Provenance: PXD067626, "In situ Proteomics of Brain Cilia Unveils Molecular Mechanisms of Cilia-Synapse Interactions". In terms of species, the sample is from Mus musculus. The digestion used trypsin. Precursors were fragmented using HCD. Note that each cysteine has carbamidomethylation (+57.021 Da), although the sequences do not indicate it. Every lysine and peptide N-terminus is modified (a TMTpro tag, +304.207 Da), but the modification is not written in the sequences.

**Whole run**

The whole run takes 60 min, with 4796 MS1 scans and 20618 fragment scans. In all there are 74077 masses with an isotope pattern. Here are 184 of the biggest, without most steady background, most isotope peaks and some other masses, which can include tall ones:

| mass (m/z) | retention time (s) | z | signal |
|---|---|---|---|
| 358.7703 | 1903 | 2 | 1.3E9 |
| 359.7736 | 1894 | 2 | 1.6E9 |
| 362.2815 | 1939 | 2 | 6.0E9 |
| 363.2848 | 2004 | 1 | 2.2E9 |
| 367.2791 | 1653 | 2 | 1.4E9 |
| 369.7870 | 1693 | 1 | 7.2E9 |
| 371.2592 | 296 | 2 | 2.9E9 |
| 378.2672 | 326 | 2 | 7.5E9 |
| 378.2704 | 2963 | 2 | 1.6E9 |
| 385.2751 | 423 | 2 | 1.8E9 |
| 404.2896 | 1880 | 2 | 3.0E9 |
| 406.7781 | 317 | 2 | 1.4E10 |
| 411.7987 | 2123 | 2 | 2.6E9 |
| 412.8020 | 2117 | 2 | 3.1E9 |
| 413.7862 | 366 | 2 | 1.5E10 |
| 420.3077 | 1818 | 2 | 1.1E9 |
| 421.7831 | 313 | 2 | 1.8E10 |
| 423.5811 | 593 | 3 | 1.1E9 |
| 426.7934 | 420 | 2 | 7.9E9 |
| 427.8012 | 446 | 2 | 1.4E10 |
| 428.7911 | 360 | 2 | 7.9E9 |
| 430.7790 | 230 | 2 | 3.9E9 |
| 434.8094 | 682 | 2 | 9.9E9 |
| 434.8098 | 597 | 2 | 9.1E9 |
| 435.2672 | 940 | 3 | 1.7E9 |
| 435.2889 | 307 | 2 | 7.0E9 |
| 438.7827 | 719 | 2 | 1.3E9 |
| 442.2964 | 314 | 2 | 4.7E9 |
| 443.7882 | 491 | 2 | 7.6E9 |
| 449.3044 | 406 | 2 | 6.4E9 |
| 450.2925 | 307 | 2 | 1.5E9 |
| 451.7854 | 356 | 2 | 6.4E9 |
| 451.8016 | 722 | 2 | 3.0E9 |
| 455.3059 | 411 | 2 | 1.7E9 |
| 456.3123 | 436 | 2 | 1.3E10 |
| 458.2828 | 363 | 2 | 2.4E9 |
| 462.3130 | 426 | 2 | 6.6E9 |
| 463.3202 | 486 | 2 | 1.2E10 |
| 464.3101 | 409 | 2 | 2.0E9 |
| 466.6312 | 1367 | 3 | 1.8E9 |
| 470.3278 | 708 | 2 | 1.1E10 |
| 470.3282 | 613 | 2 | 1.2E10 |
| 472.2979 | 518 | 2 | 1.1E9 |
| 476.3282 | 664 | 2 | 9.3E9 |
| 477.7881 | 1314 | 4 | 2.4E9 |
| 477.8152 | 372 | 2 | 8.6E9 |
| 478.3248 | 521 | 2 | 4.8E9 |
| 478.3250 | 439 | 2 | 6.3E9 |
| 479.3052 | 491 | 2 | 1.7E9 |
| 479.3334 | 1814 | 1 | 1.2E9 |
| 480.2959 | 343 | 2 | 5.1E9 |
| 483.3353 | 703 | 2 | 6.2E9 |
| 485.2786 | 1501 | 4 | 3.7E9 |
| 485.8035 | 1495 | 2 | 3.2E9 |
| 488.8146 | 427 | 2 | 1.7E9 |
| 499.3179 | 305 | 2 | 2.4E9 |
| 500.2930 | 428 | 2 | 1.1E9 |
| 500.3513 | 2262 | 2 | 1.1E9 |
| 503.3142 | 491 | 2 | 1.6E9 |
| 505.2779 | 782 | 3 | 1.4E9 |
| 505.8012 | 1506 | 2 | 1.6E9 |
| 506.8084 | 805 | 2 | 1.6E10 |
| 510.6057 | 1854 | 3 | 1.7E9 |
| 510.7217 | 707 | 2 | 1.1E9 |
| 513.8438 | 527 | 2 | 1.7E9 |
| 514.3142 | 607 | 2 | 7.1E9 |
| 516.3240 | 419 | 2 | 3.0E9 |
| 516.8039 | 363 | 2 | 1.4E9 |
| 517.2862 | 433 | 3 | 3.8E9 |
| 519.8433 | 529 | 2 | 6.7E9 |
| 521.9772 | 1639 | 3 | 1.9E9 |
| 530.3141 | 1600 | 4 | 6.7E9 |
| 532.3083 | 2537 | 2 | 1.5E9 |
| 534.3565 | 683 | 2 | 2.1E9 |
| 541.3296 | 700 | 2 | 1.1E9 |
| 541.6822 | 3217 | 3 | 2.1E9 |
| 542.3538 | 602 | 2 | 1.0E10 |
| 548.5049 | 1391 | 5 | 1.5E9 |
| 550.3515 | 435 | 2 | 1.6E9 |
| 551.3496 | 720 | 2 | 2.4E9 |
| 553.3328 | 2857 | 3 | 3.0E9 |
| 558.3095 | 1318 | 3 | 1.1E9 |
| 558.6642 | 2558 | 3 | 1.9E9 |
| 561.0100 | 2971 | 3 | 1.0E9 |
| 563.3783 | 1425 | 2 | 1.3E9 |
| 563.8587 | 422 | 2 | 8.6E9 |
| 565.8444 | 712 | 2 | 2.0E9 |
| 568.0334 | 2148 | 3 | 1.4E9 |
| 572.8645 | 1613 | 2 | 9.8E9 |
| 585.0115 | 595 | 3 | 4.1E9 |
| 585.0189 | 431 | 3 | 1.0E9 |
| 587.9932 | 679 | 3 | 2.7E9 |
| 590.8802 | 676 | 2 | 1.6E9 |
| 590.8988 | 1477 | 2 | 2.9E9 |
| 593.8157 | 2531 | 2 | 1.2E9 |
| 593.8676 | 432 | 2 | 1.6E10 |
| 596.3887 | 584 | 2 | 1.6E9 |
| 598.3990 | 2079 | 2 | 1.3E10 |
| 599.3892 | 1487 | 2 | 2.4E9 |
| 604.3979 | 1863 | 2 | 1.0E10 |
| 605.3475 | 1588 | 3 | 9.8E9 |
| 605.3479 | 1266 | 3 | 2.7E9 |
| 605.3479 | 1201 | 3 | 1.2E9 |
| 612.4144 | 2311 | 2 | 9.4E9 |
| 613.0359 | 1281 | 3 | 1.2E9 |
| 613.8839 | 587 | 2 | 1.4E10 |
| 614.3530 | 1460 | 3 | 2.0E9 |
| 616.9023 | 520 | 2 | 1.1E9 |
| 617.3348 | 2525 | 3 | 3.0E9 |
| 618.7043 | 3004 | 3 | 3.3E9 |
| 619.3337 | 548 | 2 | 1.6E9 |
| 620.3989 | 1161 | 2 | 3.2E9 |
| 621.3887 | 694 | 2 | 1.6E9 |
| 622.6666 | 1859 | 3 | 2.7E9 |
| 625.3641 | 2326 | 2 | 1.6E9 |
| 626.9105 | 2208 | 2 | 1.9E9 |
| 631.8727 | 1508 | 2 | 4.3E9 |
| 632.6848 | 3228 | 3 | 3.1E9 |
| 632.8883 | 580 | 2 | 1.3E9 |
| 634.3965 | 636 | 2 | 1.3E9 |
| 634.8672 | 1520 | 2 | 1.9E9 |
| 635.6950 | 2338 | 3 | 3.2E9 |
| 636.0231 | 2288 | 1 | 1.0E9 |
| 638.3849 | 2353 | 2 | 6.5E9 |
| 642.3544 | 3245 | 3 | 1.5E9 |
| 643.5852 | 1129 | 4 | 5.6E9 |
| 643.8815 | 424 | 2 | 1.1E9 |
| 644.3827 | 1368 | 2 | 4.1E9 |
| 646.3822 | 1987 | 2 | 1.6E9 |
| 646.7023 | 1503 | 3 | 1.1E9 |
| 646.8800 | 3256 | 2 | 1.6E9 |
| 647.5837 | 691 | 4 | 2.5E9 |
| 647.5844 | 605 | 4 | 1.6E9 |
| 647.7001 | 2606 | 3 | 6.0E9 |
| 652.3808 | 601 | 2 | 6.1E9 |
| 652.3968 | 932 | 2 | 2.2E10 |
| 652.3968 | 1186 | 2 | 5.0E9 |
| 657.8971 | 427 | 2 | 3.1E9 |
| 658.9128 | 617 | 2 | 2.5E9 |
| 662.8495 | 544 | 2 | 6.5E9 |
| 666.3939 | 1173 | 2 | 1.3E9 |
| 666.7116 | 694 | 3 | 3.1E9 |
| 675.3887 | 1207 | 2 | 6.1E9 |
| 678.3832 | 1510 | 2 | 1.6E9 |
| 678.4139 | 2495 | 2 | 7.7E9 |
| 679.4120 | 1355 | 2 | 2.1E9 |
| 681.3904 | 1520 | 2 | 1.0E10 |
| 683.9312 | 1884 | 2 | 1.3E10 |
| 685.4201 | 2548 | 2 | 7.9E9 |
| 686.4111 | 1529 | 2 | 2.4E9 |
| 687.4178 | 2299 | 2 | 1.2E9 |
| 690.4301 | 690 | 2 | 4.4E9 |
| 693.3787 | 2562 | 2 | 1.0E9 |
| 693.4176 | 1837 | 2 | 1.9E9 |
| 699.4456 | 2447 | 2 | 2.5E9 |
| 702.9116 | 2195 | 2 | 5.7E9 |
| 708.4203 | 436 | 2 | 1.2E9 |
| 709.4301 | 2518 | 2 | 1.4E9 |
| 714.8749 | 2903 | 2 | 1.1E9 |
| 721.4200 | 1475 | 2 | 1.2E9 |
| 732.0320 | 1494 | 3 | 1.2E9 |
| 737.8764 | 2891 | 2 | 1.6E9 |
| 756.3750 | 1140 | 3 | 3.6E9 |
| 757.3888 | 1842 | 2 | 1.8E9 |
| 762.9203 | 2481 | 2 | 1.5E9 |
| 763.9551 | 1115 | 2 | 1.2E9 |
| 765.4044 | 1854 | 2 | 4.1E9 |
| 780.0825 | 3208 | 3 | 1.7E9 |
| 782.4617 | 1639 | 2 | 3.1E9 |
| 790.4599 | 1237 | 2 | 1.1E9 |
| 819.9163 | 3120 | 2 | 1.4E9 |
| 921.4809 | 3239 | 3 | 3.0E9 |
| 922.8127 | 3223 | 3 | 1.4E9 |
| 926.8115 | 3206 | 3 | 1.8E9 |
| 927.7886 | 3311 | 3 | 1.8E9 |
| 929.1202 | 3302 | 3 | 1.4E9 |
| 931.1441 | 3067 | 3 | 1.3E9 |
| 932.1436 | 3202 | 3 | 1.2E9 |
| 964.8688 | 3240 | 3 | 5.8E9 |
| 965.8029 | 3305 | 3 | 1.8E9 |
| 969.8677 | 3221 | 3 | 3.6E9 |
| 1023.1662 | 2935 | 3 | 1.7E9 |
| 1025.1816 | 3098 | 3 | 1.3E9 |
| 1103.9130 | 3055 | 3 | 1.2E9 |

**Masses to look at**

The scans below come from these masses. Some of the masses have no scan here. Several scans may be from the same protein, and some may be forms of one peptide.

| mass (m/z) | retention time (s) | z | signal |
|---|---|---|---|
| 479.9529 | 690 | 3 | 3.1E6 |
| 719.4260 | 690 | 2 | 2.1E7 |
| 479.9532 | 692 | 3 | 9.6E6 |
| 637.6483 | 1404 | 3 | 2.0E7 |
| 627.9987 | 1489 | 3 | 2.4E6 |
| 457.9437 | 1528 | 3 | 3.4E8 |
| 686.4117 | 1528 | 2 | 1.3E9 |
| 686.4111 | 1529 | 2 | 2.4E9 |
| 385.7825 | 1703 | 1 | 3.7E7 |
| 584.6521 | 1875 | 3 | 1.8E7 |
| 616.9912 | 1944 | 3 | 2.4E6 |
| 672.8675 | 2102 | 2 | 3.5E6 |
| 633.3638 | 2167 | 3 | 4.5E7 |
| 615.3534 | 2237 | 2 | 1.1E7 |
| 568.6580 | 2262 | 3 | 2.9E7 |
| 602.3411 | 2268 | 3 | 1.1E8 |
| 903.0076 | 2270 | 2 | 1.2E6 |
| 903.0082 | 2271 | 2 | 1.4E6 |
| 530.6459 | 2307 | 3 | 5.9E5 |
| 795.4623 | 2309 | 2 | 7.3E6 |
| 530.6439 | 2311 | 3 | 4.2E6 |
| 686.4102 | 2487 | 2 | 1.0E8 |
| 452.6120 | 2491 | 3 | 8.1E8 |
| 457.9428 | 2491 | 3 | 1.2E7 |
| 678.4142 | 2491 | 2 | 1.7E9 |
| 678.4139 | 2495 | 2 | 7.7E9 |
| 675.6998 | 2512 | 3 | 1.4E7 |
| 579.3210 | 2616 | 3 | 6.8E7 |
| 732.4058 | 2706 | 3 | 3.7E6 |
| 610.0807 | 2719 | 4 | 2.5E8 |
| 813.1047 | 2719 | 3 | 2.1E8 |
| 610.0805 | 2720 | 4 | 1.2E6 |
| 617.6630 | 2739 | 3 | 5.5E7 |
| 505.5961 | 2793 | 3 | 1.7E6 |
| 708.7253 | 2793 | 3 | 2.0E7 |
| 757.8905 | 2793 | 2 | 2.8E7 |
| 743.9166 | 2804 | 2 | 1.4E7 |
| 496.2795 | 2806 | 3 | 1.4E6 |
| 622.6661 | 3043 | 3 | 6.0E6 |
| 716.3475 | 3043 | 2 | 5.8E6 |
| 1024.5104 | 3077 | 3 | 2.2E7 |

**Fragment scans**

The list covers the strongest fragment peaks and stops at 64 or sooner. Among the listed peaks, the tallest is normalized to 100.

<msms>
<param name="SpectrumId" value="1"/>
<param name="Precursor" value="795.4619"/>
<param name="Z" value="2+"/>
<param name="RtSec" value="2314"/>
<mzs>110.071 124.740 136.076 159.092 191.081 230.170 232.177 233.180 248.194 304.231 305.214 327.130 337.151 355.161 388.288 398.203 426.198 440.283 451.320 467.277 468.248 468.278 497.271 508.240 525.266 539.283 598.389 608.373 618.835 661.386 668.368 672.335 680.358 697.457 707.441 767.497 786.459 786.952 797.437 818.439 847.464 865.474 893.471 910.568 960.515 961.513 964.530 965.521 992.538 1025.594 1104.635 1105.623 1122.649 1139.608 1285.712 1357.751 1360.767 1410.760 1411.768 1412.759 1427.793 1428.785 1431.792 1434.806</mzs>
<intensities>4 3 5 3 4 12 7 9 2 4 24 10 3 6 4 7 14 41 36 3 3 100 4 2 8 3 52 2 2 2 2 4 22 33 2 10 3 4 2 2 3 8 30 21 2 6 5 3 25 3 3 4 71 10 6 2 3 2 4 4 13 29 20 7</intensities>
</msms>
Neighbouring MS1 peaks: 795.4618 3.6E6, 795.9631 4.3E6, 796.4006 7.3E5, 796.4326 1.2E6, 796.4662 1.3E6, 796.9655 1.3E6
Marked peaks:
  451.320 y1
  598.389 y2
  697.457 y3
  910.568 y5
  1025.594 y6
  1122.649 y7
  468.278 b1
  680.358 b3
  893.471 b5
  992.538 b6
  1139.608 b7
  1104.635 y7-H2O
  1105.623 y7-NH3
  440.283 a1
  865.474 a5
  786.459 prec-H2O 2+
  786.952 prec-NH3 2+
  327.130 internal PDN
  426.198 internal PDNV
  525.266 internal PDNVV
  672.335 internal PDNVVF
  136.076 imm(Y)
  305.214 cleaved tag
Ranked matches:
  YPDNVVFK (confident)
From: Pyruvate carboxylase, mitochondrial (Pc, Q05920)

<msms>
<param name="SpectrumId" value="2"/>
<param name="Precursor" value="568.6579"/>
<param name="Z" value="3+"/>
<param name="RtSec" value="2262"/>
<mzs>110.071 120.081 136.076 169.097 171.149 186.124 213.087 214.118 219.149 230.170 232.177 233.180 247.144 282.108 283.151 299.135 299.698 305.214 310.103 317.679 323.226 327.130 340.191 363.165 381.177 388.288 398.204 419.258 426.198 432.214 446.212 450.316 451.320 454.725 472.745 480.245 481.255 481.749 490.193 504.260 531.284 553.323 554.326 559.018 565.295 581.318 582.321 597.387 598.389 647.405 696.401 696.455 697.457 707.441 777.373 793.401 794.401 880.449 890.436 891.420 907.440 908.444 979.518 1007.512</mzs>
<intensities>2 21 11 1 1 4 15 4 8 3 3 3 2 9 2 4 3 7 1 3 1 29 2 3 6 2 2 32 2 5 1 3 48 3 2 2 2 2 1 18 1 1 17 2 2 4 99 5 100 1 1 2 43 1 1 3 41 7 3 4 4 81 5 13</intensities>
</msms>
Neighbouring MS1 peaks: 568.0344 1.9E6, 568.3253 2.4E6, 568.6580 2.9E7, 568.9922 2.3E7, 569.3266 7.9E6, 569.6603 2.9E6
Against scan 1, the neutral mass is about 114.04 Da heavier. The peaks in common include that scan's y1, y2 and y3. Moved by the same mass: that scan's b1 to 582.321 (b2 here), b3 to 794.401 (b4 here), b5 to 1007.512 (b6 here).
Marked peaks:
  451.320 y1
  598.389 y2
  299.698 y2 2+
  697.457 y3
  419.258 b1
  582.321 b2
  794.401 b4
  908.444 b5
  1007.512 b6
  565.295 b2-NH3
  777.373 b4-NH3
  890.436 b5-H2O
  891.420 b5-NH3
  554.326 a2
  880.449 a5
  979.518 a6
  186.124 internal NV-CO
  213.087 internal PD
  214.118 internal NV
  219.149 internal VF-CO
  247.144 internal VF
  327.130 internal PDN
  426.198 internal PDNV
  490.193 internal YPDN
  120.081 imm(F)
  136.076 imm(Y)
  305.214 cleaved tag
Ranked matches:
  NYPDNVVFK (confident)
From: Pyruvate carboxylase, mitochondrial (Pc, Q05920)

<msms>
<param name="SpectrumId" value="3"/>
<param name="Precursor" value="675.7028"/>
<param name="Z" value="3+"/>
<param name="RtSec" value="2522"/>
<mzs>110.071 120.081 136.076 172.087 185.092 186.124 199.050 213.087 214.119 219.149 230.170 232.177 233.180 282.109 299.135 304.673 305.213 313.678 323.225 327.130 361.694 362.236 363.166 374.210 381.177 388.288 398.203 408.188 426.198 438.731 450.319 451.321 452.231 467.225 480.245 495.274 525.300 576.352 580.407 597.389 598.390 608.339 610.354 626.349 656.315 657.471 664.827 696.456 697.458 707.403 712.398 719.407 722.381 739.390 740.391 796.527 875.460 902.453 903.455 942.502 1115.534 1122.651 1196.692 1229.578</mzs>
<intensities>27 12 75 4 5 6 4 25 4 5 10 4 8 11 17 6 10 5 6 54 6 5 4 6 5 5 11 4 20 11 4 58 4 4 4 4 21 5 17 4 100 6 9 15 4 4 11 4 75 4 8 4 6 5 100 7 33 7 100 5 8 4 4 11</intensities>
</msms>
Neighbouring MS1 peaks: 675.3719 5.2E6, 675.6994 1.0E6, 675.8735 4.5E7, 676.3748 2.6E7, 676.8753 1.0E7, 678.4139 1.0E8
Compared with scan 2, this peptide measures about 321.13 Da heavier. Shared peaks include that scan's y1, y2 and y3. Shifted by that mass: that scan's b1 to 740.391 (b4 here), b2 to 903.455 (b5 here), b4 to 1115.534 (b7 here), b5 to 1229.578 (b8 here).
Marked peaks:
  451.321 y1
  598.390 y2
  697.458 y3
  796.527 y4
  1122.651 y7
  362.236 b1
  525.300 b2
  626.349 b3
  740.391 b4
  903.455 b5
  1115.534 b7
  1229.578 b8
  608.339 b3-H2O
  722.381 b4-H2O
  712.398 a4
  875.460 a5
  185.092 internal PD-CO
  186.124 internal NV-CO
  213.087 internal PD
  214.119 internal NV
  327.130 internal PDN
  426.198 internal PDNV
  120.081 imm(F)
  136.076 imm(Y)
  305.213 cleaved tag
Ranked matches:
  GYTNYPDNVVFK (confident)
From: Pyruvate carboxylase, mitochondrial (Pc, Q05920)

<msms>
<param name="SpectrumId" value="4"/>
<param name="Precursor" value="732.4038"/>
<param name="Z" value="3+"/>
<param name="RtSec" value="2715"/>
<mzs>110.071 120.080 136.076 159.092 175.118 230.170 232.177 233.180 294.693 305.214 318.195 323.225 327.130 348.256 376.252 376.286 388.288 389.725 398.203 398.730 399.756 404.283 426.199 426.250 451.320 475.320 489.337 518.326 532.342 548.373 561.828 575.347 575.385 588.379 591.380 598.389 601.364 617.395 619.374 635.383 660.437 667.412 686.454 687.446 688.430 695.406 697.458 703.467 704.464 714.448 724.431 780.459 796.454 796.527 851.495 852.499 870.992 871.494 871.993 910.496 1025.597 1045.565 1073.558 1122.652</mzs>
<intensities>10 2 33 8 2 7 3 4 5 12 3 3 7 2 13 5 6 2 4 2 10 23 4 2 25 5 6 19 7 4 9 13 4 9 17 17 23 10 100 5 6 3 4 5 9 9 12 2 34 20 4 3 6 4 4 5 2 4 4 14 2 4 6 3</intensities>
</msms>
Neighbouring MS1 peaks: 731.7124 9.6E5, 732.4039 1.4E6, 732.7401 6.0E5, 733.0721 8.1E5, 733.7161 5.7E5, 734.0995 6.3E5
Compared with scan 3, this peptide measures about 170.10 Da heavier. The peaks in common include scan 3's y1, y2, y3, y4 and y7. Moved by the same mass: that scan's b1 to 532.342 (b3 here), b2 to 695.406 (b4 here), b3 to 796.454 (b5 here), b4 to 910.496 (b6 here), b5 to 1073.558 (b7 here).
Marked peaks:
  451.320 y1
  598.389 y2
  697.458 y3
  796.527 y4
  1025.597 y6
  1122.652 y7
  561.828 y7 2+
  376.252 b1
  475.320 b2
  532.342 b3
  695.406 b4
  796.454 b5
  910.496 b6
  1073.558 b7
  348.256 a1
  667.412 a4
  1045.565 a7
  327.130 internal PDN
  426.199 internal PDNV
  120.080 imm(F)
  136.076 imm(Y)
  305.214 cleaved tag
Ranked matches:
  AVGYTNYPDNVVFK (confident)
From: Pyruvate carboxylase, mitochondrial (Pc, Q05920)

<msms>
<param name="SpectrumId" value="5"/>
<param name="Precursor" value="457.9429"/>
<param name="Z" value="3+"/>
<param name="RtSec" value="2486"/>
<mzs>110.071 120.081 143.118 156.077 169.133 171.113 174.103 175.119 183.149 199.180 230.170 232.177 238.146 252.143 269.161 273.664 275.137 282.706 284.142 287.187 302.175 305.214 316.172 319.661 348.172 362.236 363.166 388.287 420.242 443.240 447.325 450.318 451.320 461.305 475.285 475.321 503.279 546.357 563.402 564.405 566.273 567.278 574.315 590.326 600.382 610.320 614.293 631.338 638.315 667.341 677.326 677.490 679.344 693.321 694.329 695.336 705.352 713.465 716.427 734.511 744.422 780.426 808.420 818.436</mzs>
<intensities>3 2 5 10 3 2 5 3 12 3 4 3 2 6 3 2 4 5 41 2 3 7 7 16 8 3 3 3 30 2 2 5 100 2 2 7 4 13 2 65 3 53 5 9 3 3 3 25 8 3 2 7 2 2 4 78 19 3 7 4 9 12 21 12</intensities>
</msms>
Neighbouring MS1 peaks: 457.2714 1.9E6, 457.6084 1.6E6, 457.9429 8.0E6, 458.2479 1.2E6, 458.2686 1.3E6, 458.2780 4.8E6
Marked peaks:
  451.320 y1
  564.405 y2
  282.706 y2 2+
  677.490 y3
  734.511 y4
  420.242 b1
  567.278 b2
  638.315 b3
  695.336 b4
  808.420 b5
  503.279 b2-CH4SO
  574.315 b3-CH4SO
  631.338 b4-CH4SO
  677.326 b4-H2O
  744.422 b5-CH4SO
  610.320 a3
  667.341 a4
  780.426 a5
  143.118 internal GL-CO
  171.113 internal GL
  305.214 cleaved tag
Ranked matches:
  DM(+15.99)AGLLK (confident)
From: Pyruvate carboxylase, mitochondrial (Pc, Q05920)

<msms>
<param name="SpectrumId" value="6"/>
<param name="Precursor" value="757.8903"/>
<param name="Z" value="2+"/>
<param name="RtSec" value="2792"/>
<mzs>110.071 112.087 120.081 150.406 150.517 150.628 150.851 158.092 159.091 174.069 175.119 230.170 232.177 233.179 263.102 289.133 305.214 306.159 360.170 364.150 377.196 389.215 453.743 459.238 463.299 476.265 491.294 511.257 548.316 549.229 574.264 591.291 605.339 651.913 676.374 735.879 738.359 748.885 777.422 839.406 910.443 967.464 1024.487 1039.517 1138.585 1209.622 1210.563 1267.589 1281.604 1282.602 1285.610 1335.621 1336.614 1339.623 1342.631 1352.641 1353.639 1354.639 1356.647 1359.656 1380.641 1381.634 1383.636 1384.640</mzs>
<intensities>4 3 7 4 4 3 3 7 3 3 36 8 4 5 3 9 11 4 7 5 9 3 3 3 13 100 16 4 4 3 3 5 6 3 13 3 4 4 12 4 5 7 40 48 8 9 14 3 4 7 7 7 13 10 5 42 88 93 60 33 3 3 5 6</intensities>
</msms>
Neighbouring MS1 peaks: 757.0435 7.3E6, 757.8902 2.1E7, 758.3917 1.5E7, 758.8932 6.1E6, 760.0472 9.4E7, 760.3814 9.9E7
Marked peaks:
  175.119 y1
  306.159 y2
  377.196 y3
  476.265 y4
  591.291 y5
  738.359 y6
  839.406 y7
  910.443 y8
  967.464 y9
  1024.487 y10
  491.294 b1
  548.316 b2
  605.339 b3
  676.374 b4
  777.422 b5
  1039.517 b7
  1138.585 b8
  1209.622 b9
  158.092 y1-NH3
  289.133 y2-NH3
  360.170 y3-NH3
  459.238 y4-NH3
  574.264 y5-NH3
  463.299 a1
  748.885 prec-H2O 2+
  263.102 internal FD
  364.150 internal TFD
  112.087 imm(R-NH3)
  120.081 imm(F)
  159.091 imm(W)
  305.214 cleaved tag
Ranked matches:
  WGGATFDVAMR (confident)
From: Pyruvate carboxylase, mitochondrial (Pc, Q05920)

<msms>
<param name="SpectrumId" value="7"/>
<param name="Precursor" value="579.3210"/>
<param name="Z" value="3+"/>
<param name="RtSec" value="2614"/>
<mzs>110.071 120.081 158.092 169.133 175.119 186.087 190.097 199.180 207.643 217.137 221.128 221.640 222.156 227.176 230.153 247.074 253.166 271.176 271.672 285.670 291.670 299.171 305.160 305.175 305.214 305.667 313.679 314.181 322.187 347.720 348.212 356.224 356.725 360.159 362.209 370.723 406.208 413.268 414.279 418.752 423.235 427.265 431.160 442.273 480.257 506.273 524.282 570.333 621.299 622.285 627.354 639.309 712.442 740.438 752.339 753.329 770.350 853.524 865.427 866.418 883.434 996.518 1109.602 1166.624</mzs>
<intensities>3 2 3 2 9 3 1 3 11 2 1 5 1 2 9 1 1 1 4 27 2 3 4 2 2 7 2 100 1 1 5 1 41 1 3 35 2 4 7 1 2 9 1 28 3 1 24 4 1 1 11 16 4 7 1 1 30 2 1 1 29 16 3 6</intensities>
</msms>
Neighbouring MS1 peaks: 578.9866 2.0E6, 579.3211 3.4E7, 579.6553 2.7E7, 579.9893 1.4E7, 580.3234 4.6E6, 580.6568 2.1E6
Marked peaks:
  175.119 y1
  322.187 y2
  423.235 y3
  524.282 y4
  639.309 y5
  770.350 y6
  883.434 y7
  996.518 y8
  1109.602 y9
  1166.624 y10
  442.273 b1
  221.640 b1 2+
  570.333 b2
  285.670 b2 2+
  627.354 b3
  314.181 b3 2+
  740.438 b4
  370.723 b4 2+
  853.524 b5
  427.265 b5 2+
  158.092 y1-NH3
  305.160 y2-NH3
  406.208 y3-NH3
  506.273 y4-H2O
  621.299 y5-H2O
  622.285 y5-NH3
  752.339 y6-H2O
  753.329 y6-NH3
  865.427 y7-H2O
  305.175 b3-H2O 2+
  305.667 b3-NH3 2+
  362.209 b4-NH3 2+
  418.752 b5-NH3 2+
  414.279 a1
  712.442 a4
  186.087 internal QG
  199.180 internal LL-CO
  227.176 internal LL
  247.074 internal MD
  299.171 internal QGL
  360.159 internal LMD
  110.071 imm(H)
  120.081 imm(F)
  305.214 cleaved tag
Ranked matches:
  HQGLLLMDTTFR (confident)
From: Pyruvate carboxylase, mitochondrial (Pc, Q05920)

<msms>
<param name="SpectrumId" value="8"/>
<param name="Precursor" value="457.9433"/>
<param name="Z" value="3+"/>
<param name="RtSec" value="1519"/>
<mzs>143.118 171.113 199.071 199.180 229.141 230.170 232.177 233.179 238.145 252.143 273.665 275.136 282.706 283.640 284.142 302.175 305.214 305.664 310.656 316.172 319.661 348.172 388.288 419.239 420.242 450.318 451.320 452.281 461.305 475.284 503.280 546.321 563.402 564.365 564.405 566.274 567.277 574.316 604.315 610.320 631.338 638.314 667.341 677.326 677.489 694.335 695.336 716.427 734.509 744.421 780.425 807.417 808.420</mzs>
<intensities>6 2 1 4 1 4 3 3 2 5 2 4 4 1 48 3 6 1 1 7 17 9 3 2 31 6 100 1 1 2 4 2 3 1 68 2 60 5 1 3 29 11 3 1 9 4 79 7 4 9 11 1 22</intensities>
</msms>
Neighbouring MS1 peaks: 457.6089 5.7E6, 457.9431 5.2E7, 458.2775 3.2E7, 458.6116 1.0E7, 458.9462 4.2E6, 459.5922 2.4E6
The same precursor as scan 5, but 16 min earlier. Recurring here: that scan's b3, b4, b5, y1, y2, y2 2+, y3 and y4.
Marked peaks:
  451.320 y1
  564.405 y2
  282.706 y2 2+
  677.489 y3
  734.509 y4
  420.242 b1
  567.277 b2
  638.314 b3
  695.336 b4
  808.420 b5
  503.280 b2-CH4SO
  574.316 b3-CH4SO
  631.338 b4-CH4SO
  677.326 b4-H2O
  744.421 b5-CH4SO
  610.320 a3
  667.341 a4
  780.425 a5
  143.118 internal GL-CO
  171.113 internal GL
  305.214 cleaved tag
Ranked matches:
  DM(+15.99)AGLLK (confident)
From: Pyruvate carboxylase, mitochondrial (Pc, Q05920)

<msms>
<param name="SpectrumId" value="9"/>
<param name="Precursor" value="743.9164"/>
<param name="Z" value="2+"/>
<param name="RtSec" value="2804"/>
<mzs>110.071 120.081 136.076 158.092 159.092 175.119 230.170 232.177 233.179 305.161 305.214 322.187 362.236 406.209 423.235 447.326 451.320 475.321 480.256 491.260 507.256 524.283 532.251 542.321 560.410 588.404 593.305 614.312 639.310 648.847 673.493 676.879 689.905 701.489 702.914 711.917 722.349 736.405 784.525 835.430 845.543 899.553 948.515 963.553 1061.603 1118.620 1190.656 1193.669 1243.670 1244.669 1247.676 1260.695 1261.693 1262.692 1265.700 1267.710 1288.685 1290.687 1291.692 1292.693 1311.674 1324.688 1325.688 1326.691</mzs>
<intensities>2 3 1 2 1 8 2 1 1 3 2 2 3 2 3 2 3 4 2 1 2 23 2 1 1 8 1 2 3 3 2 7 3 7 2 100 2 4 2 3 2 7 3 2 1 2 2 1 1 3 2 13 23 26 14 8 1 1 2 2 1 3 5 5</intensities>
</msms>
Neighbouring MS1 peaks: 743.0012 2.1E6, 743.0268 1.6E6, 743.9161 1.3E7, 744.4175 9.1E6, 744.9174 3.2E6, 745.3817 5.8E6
Relative to scan 7, the neutral mass is about 249.12 Da lighter. Recurring here: scan 7's y1, y2, y3, y4 and y5.
Marked peaks:
  175.119 y1
  322.187 y2
  423.235 y3
  524.283 y4
  639.310 y5
  362.236 b1
  475.321 b2
  588.404 b3
  701.489 b4
  963.553 b6
  158.092 y1-NH3
  305.161 y2-NH3
  406.209 y3-NH3
  507.256 y4-NH3
  722.349 y6-CH4SO
  835.430 y7-CH4SO
  948.515 y8-CH4SO
  1061.603 y9-CH4SO
  784.525 b5-CH4SO
  899.553 b6-CH4SO
  447.326 a2
  560.410 a3
  673.493 a4
  711.917 prec-CH4SO 2+
  120.081 imm(F)
  305.214 cleaved tag
Ranked matches:
  GLLLM(+15.99)DTTFR (confident)
From: Pyruvate carboxylase, mitochondrial (Pc, Q05920)

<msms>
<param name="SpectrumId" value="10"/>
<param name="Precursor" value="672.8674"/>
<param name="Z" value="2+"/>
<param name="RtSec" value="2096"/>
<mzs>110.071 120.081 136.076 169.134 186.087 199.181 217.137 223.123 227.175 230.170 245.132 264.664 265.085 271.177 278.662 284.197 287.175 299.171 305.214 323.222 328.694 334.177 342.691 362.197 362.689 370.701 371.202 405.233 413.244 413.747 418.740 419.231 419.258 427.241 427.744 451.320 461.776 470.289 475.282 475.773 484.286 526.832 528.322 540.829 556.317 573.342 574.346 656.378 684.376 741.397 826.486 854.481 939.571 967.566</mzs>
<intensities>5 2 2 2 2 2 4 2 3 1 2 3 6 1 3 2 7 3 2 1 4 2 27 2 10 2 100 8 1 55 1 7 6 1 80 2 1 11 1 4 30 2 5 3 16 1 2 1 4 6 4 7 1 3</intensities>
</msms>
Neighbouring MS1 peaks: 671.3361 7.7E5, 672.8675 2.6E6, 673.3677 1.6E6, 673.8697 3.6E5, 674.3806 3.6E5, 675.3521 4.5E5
Marked peaks:
  265.085 y2
  419.258 b1
  556.317 b2
  684.376 b3
  741.397 b4
  371.202 b4 2+
  854.481 b5
  427.744 b5 2+
  967.566 b6
  484.286 b6 2+
  540.829 b7 2+
  362.197 b4-H2O 2+
  362.689 b4-NH3 2+
  418.740 b5-H2O 2+
  419.231 b5-NH3 2+
  475.282 b6-H2O 2+
  475.773 b6-NH3 2+
  528.322 a2
  656.378 a3
  826.486 a5
  939.571 a6
  186.087 internal QG
  199.181 internal LL-CO
  217.137 internal LM-CO
  227.175 internal LL
  245.132 internal LM
  284.197 internal GLL
  299.171 internal QGL
  110.071 imm(H)
  305.214 cleaved tag
Ranked matches:
  NHQGLLLMD (confident)
From: Pyruvate carboxylase, mitochondrial (Pc, Q05920)

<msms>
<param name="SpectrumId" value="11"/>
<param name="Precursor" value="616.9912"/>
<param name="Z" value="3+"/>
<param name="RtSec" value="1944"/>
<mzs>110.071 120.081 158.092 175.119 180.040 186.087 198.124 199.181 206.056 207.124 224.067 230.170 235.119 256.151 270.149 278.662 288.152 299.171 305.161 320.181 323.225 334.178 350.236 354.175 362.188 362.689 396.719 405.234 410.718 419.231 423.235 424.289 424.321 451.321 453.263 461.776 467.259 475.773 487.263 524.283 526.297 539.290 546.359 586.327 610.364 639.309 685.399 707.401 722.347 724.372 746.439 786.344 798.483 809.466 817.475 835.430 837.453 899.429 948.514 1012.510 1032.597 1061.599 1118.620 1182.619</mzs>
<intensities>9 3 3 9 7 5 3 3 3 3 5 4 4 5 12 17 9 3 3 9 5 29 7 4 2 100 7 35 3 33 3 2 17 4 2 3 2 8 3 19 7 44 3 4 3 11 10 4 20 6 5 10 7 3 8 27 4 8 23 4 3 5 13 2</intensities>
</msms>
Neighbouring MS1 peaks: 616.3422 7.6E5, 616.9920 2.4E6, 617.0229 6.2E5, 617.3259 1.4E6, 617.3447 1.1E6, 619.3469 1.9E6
Against scan 9, this peptide measures about 362.13 Da heavier. Shared peaks include scan 9's y1, y3, y4 and y5. Moved by the same mass: that scan's b1 to 724.372 (b4 here), b2 to 837.453 (b5 here).
Marked peaks:
  175.119 y1
  423.235 y3
  524.283 y4
  639.309 y5
  786.344 y6
  899.429 y7
  1012.510 y8
  1182.619 y10
  539.290 b2
  270.149 b2 2+
  334.178 b3 2+
  724.372 b4
  362.689 b4 2+
  837.453 b5
  419.231 b5 2+
  475.773 b6 2+
  158.092 y1-NH3
  305.161 y2-NH3
  722.347 y6-CH4SO
  835.430 y7-CH4SO
  948.514 y8-CH4SO
  1061.599 y9-CH4SO
  1118.620 y10-CH4SO
  354.175 b4-NH3 2+
  410.718 b5-NH3 2+
  467.259 b6-NH3 2+
  186.087 internal QG
  299.171 internal QGL
  110.071 imm(H)
  120.081 imm(F)
Ranked matches:
  N(-17.03)HQGLLLM(+15.99)DTTFR (leaning)
From: Pyruvate carboxylase, mitochondrial (Pc, Q05920), if the peptide is right

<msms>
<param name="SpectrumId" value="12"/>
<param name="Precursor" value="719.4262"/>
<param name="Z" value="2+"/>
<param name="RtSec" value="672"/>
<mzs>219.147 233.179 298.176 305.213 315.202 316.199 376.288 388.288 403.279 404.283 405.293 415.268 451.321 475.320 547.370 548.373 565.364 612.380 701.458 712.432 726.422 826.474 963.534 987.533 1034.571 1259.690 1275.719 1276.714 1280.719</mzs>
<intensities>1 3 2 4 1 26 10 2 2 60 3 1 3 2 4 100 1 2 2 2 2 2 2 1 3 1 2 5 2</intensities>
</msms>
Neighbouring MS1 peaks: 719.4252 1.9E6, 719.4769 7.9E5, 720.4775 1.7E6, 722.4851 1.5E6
Marked peaks:
  451.321 y1
  565.364 y2
  712.432 y3
  826.474 y4
  963.534 y5
  1034.571 y6
  404.283 b1
  475.320 b2
  612.380 b3
  726.422 b4
  987.533 b6
  376.288 a1
  305.213 cleaved tag
Ranked matches:
  VAHNFNK (confident)
From: Pyruvate carboxylase, mitochondrial (Pc, Q05920)

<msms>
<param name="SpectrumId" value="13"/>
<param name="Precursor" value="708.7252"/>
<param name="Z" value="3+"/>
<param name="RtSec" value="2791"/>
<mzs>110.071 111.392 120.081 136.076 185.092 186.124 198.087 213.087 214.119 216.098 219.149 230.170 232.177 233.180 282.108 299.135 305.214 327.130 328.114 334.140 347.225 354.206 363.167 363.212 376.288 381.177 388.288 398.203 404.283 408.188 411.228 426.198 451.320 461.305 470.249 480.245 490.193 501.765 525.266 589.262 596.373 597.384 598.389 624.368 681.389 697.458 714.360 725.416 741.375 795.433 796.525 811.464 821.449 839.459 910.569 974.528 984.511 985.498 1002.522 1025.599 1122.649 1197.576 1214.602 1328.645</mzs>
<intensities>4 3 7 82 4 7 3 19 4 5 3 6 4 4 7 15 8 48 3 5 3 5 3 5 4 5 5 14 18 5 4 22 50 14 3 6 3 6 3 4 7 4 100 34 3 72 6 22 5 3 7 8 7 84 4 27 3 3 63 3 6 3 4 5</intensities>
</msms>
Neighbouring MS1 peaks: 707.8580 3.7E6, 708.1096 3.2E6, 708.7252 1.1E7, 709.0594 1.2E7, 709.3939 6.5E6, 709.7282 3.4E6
Against scan 4, the neutral mass is about 71.04 Da lighter. Recurring here: scan 4's y1, y2, y3, y4, y6 and y7. Moved by the same mass: that scan's b2 to 404.283 (b1 here), b3 to 461.305 (b2 here), b4 to 624.368 (b3 here), b5 to 725.416 (b4 here), b6 to 839.459 (b5 here).
Marked peaks:
  451.320 y1
  598.389 y2
  697.458 y3
  796.525 y4
  910.569 y5
  1025.599 y6
  1122.649 y7
  404.283 b1
  461.305 b2
  624.368 b3
  725.416 b4
  839.459 b5
  1002.522 b6
  1214.602 b8
  1328.645 b9
  821.449 b5-H2O
  984.511 b6-H2O
  985.498 b6-NH3
  1197.576 b8-NH3
  376.288 a1
  596.373 a3
  811.464 a5
  974.528 a6
  185.092 internal PD-CO
  186.124 internal NV-CO
  198.087 internal TN-H2O
  213.087 internal PD
  214.119 internal NV
  216.098 internal TN
  327.130 internal PDN
  426.198 internal PDNV
  490.193 internal NYPD
  525.266 internal PDNVV
  120.081 imm(F)
  136.076 imm(Y)
  305.214 cleaved tag
Ranked matches:
  VGYTNYPDNVVFK (confident)
From: Pyruvate carboxylase, mitochondrial (Pc, Q05920)

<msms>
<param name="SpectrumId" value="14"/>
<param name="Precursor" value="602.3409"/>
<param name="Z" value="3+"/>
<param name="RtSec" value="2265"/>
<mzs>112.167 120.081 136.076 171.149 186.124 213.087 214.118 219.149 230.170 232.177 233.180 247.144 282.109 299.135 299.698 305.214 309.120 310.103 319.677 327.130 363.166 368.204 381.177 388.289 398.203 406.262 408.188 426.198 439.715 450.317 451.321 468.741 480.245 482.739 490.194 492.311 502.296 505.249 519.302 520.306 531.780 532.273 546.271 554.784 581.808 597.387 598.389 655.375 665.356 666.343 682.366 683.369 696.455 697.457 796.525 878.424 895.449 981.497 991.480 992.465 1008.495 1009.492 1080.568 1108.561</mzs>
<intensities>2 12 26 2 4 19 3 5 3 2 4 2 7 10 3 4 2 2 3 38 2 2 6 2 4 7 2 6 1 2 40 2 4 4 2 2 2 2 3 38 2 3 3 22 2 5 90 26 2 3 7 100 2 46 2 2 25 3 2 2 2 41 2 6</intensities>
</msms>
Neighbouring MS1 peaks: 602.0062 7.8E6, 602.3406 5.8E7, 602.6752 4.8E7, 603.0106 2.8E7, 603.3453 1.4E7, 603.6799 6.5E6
Compared with scan 2, this peptide measures about 101.05 Da heavier. Recurring here: that scan's y1, y2, y2 2+ and y3. Moved by the same mass: that scan's b1 to 520.306 (b2 here), b2 to 683.369 (b3 here), b4 to 895.449 (b5 here), b5 to 1009.492 (b6 here), b6 to 1108.561 (b7 here).
Marked peaks:
  451.321 y1
  598.389 y2
  299.698 y2 2+
  697.457 y3
  796.525 y4
  406.262 b1
  520.306 b2
  683.369 b3
  895.449 b5
  1009.492 b6
  1108.561 b7
  502.296 b2-H2O
  665.356 b3-H2O
  666.343 b3-NH3
  878.424 b5-NH3
  991.480 b6-H2O
  992.465 b6-NH3
  492.311 a2
  655.375 a3
  981.497 a6
  1080.568 a7
  186.124 internal NV-CO
  213.087 internal PD
  214.118 internal NV
  219.149 internal VF-CO
  247.144 internal VF
  327.130 internal PDN
  426.198 internal PDNV
  490.194 internal NYPD
  120.081 imm(F)
  136.076 imm(Y)
  305.214 cleaved tag
Ranked matches:
  TNYPDNVVFK (confident)
From: Pyruvate carboxylase, mitochondrial (Pc, Q05920)

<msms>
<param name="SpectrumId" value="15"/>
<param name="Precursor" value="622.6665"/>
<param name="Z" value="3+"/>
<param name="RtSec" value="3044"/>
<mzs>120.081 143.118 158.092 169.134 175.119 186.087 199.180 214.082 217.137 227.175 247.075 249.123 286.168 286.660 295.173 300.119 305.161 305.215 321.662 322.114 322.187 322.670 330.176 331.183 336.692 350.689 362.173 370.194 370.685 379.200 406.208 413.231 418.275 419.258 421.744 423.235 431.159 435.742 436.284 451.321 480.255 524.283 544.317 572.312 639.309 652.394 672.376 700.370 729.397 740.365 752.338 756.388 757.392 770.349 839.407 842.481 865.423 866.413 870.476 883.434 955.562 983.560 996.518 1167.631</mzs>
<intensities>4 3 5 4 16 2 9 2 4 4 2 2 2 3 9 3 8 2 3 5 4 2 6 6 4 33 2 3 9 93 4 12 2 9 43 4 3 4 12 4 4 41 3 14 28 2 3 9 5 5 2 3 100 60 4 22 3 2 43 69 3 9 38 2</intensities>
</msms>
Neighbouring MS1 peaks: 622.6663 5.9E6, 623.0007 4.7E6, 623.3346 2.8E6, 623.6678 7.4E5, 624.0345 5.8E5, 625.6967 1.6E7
Against scan 9, this peptide measures about 379.16 Da heavier. The peaks in common include that scan's y1, y2, y3, y4 and y5.
Marked peaks:
  175.119 y1
  322.187 y2
  423.235 y3
  524.283 y4
  639.309 y5
  770.349 y6
  883.434 y7
  996.518 y8
  419.258 b1
  572.312 b2
  286.660 b2 2+
  700.370 b3
  350.689 b3 2+
  757.392 b4
  379.200 b4 2+
  870.476 b5
  435.742 b5 2+
  983.560 b6
  158.092 y1-NH3
  305.161 y2-NH3
  406.208 y3-NH3
  752.338 y6-H2O
  865.423 y7-H2O
  866.413 y7-NH3
  740.365 b4-NH3
  370.194 b4-H2O 2+
  370.685 b4-NH3 2+
  544.317 a2
  672.376 a3
  729.397 a4
  842.481 a5
  955.562 a6
  186.087 internal QG
  199.180 internal LL-CO
  227.175 internal LL
  247.075 internal MD
  249.123 internal TF
  120.081 imm(F)
  305.215 cleaved tag
Ranked matches:
  NH(+15.99)QGLLLMDTTFR (fairly confident)
From: Pyruvate carboxylase, mitochondrial (Pc, Q05920)

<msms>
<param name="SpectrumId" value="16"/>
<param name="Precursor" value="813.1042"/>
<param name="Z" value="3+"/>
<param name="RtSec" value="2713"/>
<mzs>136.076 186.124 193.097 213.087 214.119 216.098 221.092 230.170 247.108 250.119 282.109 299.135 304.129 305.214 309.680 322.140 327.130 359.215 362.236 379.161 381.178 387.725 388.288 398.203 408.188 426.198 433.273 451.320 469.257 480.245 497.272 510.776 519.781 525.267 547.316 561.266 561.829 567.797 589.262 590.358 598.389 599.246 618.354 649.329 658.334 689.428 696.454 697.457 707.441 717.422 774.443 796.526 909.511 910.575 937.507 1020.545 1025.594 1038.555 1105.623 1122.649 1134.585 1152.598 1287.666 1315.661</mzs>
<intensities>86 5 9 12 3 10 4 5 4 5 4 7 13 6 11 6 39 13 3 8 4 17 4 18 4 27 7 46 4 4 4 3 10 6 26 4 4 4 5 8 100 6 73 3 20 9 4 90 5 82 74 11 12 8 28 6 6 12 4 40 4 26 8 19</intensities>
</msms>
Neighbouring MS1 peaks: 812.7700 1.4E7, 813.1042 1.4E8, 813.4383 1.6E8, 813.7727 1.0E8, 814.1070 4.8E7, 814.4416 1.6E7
Relative to scan 4, the neutral mass is about 242.10 Da heavier. Recurring here: that scan's y1, y2, y3, y4, y6, y7 and y7 2+. Moved by the same mass: that scan's b1 to 618.354 (b4 here), b2 to 717.422 (b5 here), b3 to 774.443 (b6 here), b4 to 937.507 (b7 here), b5 to 1038.555 (b8 here).
Marked peaks:
  451.320 y1
  598.389 y2
  697.457 y3
  796.526 y4
  910.575 y5
  1025.594 y6
  1122.649 y7
  561.829 y7 2+
  362.236 b1
  433.273 b2
  547.316 b3
  618.354 b4
  717.422 b5
  774.443 b6
  937.507 b7
  1038.555 b8
  1152.598 b9
  1315.661 b10
  1105.623 y7-NH3
  1020.545 b8-H2O
  1134.585 b9-H2O
  590.358 a4
  689.428 a5
  909.511 a7
  1287.666 a10
  186.124 internal NV-CO
  193.097 internal GY-CO
  213.087 internal PD
  214.119 internal NV
  216.098 internal TN
  221.092 internal GY
  304.129 internal GYT-H2O
  322.140 internal GYT
  327.130 internal PDN
  379.161 internal YTN
  426.198 internal PDNV
  525.267 internal PDNVV
  136.076 imm(Y)
  305.214 cleaved tag
Ranked matches:
  GANAVGYTNYPDNVVFK (confident)
From: Pyruvate carboxylase, mitochondrial (Pc, Q05920)

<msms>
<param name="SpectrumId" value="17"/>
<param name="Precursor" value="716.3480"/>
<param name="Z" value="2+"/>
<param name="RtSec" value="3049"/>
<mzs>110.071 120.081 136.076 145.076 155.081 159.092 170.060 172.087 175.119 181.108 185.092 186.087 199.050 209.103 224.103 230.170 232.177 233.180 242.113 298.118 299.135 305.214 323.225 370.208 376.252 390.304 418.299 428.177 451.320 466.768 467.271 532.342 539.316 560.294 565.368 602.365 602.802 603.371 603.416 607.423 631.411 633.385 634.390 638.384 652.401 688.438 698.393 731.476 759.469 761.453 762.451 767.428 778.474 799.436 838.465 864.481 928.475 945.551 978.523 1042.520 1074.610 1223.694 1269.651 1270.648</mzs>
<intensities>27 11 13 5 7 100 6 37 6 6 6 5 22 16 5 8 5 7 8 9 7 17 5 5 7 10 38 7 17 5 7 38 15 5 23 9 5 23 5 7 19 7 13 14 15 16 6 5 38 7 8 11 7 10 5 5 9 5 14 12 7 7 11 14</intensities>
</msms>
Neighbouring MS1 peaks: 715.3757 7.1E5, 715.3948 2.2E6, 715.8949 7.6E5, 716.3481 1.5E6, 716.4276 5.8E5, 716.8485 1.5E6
Marked peaks:
  418.299 b1
  565.368 b2
  652.401 b3
  799.436 b4
  928.475 b5
  1042.520 b6
  186.087 y3-H2O
  634.390 b3-H2O
  864.481 b5-CH4SO
  978.523 b6-CH4SO
  390.304 a1
  120.081 imm(F)
  159.092 imm(W)
  305.214 cleaved tag
Ranked matches:
  LFSM(+15.99)ENWGGA (confident)
From: Pyruvate carboxylase, mitochondrial (Pc, Q05920)

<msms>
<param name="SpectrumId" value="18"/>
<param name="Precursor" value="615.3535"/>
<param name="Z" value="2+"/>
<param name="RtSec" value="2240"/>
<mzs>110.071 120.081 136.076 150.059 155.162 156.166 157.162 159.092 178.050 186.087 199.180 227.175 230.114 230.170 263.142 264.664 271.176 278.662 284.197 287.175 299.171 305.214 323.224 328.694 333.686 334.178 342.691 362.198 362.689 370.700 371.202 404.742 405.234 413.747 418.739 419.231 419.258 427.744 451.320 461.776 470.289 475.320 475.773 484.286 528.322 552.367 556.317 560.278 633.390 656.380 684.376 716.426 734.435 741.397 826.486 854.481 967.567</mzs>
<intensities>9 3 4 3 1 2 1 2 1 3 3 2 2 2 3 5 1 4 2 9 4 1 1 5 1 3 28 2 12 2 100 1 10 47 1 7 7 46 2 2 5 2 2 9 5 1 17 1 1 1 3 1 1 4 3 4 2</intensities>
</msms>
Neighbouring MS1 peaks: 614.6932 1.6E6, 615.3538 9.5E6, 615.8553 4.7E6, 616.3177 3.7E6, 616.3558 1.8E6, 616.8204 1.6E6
Against scan 10, the neutral mass is about 115.03 Da lighter. The peaks in common include scan 10's b2, b3, b4, b4 2+, b5, b5 2+, b6 and b6 2+. Shifted by that mass: scan 10's y2 to 150.059 (y1 here).
Marked peaks:
  150.059 y1
  263.142 y2
  419.258 b1
  556.317 b2
  684.376 b3
  741.397 b4
  371.202 b4 2+
  854.481 b5
  427.744 b5 2+
  967.567 b6
  484.286 b6 2+
  362.198 b4-H2O 2+
  362.689 b4-NH3 2+
  418.739 b5-H2O 2+
  419.231 b5-NH3 2+
  475.773 b6-NH3 2+
  528.322 a2
  656.380 a3
  826.486 a5
  186.087 internal QG
  199.180 internal LL-CO
  227.175 internal LL
  284.197 internal GLL
  299.171 internal QGL
  110.071 imm(H)
  305.214 cleaved tag
Ranked matches:
  NHQGLLLM (confident)
From: Pyruvate carboxylase, mitochondrial (Pc, Q05920)

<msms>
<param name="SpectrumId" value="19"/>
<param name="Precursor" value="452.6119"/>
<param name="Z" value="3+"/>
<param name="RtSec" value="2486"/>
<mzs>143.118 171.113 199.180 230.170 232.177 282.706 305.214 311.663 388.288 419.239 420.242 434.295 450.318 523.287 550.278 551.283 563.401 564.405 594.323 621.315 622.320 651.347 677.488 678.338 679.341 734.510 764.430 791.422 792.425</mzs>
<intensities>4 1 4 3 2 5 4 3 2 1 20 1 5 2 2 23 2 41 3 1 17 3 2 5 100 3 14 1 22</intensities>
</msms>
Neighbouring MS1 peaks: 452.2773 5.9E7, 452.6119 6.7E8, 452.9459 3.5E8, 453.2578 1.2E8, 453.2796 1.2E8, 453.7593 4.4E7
Relative to scan 5, the neutral mass is about 15.99 Da lighter. Shared peaks include scan 5's b1, y2, y2 2+, y3 and y4. Moved by the same mass: scan 5's b2 to 551.283, b3 to 622.320, b4 to 679.341, b5 to 792.425.
Marked peaks:
  564.405 y2
  282.706 y2 2+
  677.488 y3
  734.510 y4
  420.242 b1
  551.283 b2
  622.320 b3
  679.341 b4
  792.425 b5
  434.295 y1-NH3
  523.287 a2
  594.323 a3
  651.347 a4
  764.430 a5
  143.118 internal GL-CO
  171.113 internal GL
  305.214 cleaved tag
Ranked matches:
  DMAGLLK (confident)
From: Pyruvate carboxylase, mitochondrial (Pc, Q05920)

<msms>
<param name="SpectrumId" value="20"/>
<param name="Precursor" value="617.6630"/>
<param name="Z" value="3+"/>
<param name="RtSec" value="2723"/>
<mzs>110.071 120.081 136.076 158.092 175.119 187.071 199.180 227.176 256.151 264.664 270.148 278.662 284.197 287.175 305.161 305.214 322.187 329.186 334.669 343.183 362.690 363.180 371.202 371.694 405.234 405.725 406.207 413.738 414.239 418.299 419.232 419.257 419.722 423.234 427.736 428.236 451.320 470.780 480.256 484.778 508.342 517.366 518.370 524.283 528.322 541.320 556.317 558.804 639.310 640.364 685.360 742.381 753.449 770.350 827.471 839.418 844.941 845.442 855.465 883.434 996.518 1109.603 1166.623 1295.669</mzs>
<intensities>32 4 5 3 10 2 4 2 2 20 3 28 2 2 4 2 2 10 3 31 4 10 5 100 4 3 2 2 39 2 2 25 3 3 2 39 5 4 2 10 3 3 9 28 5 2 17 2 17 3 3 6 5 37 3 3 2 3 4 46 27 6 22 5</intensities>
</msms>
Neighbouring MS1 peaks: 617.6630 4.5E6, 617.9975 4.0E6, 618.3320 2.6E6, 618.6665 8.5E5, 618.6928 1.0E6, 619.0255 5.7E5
Compared with scan 15, this peptide measures about 15.01 Da lighter. Recurring here: scan 15's y1, y2, y3, y4, y5, y6, y7 and y8. Shifted by that mass, divided by the ion's charge: scan 15's b3 to 685.360, b3 2+ to 343.183, b4 to 742.381, b4 2+ to 371.694, b5 to 855.465.
Marked peaks:
  175.119 y1
  322.187 y2
  423.234 y3
  524.283 y4
  639.310 y5
  770.350 y6
  883.434 y7
  996.518 y8
  1109.603 y9
  1166.623 y10
  1295.669 y11
  419.257 b1
  556.317 b2
  278.662 b2 2+
  685.360 b3
  343.183 b3 2+
  742.381 b4
  371.694 b4 2+
  855.465 b5
  428.236 b5 2+
  484.778 b6 2+
  541.320 b7 2+
  158.092 y1-NH3
  305.161 y2-NH3
  406.207 y3-NH3
  270.148 b2-NH3 2+
  334.669 b3-NH3 2+
  362.690 b4-H2O 2+
  363.180 b4-NH3 2+
  419.232 b5-H2O 2+
  419.722 b5-NH3 2+
  528.322 a2
  827.471 a5
  187.071 internal Q(+0.98)G
  199.180 internal LL-CO
  227.176 internal LL
  284.197 internal GLL
  110.071 imm(H)
  120.081 imm(F)
  305.214 cleaved tag
Ranked matches:
  NHQ(+0.98)GLLLMDTTFR (confident)
From: Pyruvate carboxylase, mitochondrial (Pc, Q05920)

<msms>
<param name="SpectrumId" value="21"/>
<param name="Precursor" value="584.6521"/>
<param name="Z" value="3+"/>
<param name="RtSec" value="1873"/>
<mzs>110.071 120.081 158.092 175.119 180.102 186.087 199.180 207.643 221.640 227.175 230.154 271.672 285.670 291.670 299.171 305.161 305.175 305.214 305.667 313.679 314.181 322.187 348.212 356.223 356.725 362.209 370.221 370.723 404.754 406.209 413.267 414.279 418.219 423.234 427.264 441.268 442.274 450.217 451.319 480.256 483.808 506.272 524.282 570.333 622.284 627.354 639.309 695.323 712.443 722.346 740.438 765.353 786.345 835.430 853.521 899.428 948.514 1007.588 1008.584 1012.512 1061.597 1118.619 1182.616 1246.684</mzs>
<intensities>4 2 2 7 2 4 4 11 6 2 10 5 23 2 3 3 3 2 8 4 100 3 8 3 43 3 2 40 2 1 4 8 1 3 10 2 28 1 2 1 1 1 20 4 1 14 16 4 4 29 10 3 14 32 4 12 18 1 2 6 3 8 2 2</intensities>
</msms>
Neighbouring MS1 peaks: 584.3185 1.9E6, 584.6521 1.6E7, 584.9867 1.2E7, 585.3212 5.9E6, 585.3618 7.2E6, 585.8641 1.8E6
Compared with scan 7, this peptide measures about 15.99 Da heavier. Recurring here: that scan's b4 2+, b5, b5 2+, y1, y2, y3, y4 and y5. Shifted by that mass: scan 7's y6 to 786.345, y7 to 899.428, y8 to 1012.512, y10 to 1182.616.
Marked peaks:
  175.119 y1
  322.187 y2
  423.234 y3
  524.282 y4
  639.309 y5
  786.345 y6
  899.428 y7
  450.217 y7 2+
  1012.512 y8
  1182.616 y10
  442.274 b1
  221.640 b1 2+
  570.333 b2
  285.670 b2 2+
  627.354 b3
  314.181 b3 2+
  740.438 b4
  370.723 b4 2+
  853.521 b5
  427.264 b5 2+
  483.808 b6 2+
  158.092 y1-NH3
  305.161 y2-NH3
  406.209 y3-NH3
  506.272 y4-H2O
  622.284 y5-NH3
  722.346 y6-CH4SO
  835.430 y7-CH4SO
  418.219 y7-CH4SO 2+
  948.514 y8-CH4SO
  1061.597 y9-CH4SO
  1118.619 y10-CH4SO
  1246.684 y11-CH4SO
  305.175 b3-H2O 2+
  305.667 b3-NH3 2+
  362.209 b4-NH3 2+
  414.279 a1
  712.443 a4
  186.087 internal QG
  199.180 internal LL-CO
  227.175 internal LL
  299.171 internal QGL
  110.071 imm(H)
  120.081 imm(F)
  305.214 cleaved tag
Ranked matches:
  HQGLLLM(+15.99)DTTFR (confident)
From: Pyruvate carboxylase, mitochondrial (Pc, Q05920)

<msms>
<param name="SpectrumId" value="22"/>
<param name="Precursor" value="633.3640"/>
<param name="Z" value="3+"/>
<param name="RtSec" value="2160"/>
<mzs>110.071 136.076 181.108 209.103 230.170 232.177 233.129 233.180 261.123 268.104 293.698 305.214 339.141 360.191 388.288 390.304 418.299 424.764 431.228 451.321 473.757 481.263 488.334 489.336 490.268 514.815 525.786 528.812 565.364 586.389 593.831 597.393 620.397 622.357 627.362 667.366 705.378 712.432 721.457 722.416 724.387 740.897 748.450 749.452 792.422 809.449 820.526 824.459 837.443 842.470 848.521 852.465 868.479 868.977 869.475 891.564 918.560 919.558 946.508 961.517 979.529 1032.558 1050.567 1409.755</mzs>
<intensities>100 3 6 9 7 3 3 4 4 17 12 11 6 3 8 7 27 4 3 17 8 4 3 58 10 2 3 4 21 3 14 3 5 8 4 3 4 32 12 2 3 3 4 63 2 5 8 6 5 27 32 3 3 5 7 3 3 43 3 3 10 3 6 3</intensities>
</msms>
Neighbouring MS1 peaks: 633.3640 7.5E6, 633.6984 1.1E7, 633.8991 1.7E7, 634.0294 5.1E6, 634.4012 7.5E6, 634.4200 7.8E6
Marked peaks: none made
Ranked matches: unassigned

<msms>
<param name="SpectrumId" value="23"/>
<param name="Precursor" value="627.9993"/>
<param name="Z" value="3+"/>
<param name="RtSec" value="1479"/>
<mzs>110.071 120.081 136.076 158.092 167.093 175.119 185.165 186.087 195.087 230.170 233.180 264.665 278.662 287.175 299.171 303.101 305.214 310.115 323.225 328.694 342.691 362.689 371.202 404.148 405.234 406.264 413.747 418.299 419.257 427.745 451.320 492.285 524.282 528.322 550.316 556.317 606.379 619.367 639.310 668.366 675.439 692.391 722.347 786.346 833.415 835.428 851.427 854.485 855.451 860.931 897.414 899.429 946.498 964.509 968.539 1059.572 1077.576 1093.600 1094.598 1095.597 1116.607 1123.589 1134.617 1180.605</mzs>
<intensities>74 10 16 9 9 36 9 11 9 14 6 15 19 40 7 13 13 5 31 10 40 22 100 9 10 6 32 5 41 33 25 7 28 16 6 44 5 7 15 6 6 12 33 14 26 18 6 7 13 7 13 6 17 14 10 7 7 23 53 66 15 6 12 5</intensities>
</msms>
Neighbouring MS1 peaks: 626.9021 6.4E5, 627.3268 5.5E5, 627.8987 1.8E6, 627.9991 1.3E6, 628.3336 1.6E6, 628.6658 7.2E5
Relative to scan 15, the neutral mass is about 16.00 Da heavier. The peaks in common include scan 15's b1, y1, y4 and y5.
Marked peaks:
  175.119 y1
  524.282 y4
  639.310 y5
  419.257 b1
  556.317 b2
  278.662 b2 2+
  342.691 b3 2+
  371.202 b4 2+
  854.485 b5
  427.745 b5 2+
  158.092 y1-NH3
  897.414 y7-H2O
  1123.589 y9-H2O
  1180.605 y10-H2O
  362.689 b4-NH3 2+
  528.322 a2
  186.087 internal QG
  299.171 internal QGL
  110.071 imm(H)
  120.081 imm(F)
  305.214 cleaved tag
Ranked matches:
  NHQGLLLM(+31.99)DTTFR (fairly confident)
From: Pyruvate carboxylase, mitochondrial (Pc, Q05920)

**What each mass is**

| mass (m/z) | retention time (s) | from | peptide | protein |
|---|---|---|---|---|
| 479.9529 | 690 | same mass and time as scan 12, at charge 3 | VAHNFNK | Pc |
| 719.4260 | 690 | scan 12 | VAHNFNK | Pc |
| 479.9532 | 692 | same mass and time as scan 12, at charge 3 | VAHNFNK | Pc |
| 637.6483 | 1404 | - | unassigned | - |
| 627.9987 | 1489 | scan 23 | NHQGLLLM(+31.99)DTTFR | Pc |
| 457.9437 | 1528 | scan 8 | DM(+15.99)AGLLK | Pc |
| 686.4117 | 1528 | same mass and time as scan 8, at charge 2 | DM(+15.99)AGLLK | Pc |
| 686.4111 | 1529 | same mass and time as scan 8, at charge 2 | DM(+15.99)AGLLK | Pc |
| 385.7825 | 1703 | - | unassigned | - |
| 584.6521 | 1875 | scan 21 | HQGLLLM(+15.99)DTTFR | Pc |
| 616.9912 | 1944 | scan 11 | N(-17.03)HQGLLLM(+15.99)DTTFR (uncertain) | Pc, if the peptide is right |
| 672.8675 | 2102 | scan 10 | NHQGLLLMD | Pc |
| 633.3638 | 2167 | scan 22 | unassigned | - |
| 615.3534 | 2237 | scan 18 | NHQGLLLM | Pc |
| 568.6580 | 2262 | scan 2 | NYPDNVVFK | Pc |
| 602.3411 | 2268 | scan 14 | TNYPDNVVFK | Pc |
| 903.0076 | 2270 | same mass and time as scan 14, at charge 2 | TNYPDNVVFK | Pc |
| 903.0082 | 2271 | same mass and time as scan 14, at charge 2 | TNYPDNVVFK | Pc |
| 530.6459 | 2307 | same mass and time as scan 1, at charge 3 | YPDNVVFK | Pc |
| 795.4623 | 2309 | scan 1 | YPDNVVFK | Pc |
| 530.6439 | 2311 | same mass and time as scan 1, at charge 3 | YPDNVVFK | Pc |
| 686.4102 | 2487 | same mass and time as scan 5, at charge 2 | DM(+15.99)AGLLK | Pc |
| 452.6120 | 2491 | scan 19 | DMAGLLK | Pc |
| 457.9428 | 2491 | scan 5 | DM(+15.99)AGLLK | Pc |
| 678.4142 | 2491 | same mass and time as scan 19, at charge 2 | DMAGLLK | Pc |
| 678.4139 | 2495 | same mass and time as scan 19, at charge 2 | DMAGLLK | Pc |
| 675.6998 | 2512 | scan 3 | GYTNYPDNVVFK | Pc |
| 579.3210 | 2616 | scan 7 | HQGLLLMDTTFR | Pc |
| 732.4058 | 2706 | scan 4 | AVGYTNYPDNVVFK | Pc |
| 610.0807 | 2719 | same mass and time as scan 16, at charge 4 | GANAVGYTNYPDNVVFK | Pc |
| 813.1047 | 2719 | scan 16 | GANAVGYTNYPDNVVFK | Pc |
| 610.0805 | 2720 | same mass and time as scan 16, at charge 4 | GANAVGYTNYPDNVVFK | Pc |
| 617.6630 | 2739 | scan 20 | NHQ(+0.98)GLLLMDTTFR | Pc |
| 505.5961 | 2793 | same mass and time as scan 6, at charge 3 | WGGATFDVAMR | Pc |
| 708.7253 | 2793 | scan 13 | VGYTNYPDNVVFK | Pc |
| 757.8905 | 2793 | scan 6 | WGGATFDVAMR | Pc |
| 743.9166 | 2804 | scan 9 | GLLLM(+15.99)DTTFR | Pc |
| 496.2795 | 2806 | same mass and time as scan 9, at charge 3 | GLLLM(+15.99)DTTFR | Pc |
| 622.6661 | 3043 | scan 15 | NH(+15.99)QGLLLMDTTFR | Pc |
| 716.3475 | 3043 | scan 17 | LFSM(+15.99)ENWGGA | Pc |
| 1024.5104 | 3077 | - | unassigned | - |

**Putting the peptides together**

- Scans 1, 2, 3, 4, 5, 6, 7, 8, 9, 10, 12, 13, 14, 15, 16, 17, 18, 19, 20, 21 and 23: 16 peptides of Pyruvate carboxylase, mitochondrial (Pc, Q05920). These scans cover residues 559-571, 594-617, 645-661 and 742-748 of its 1178 residues. Scan 11 may belong here too.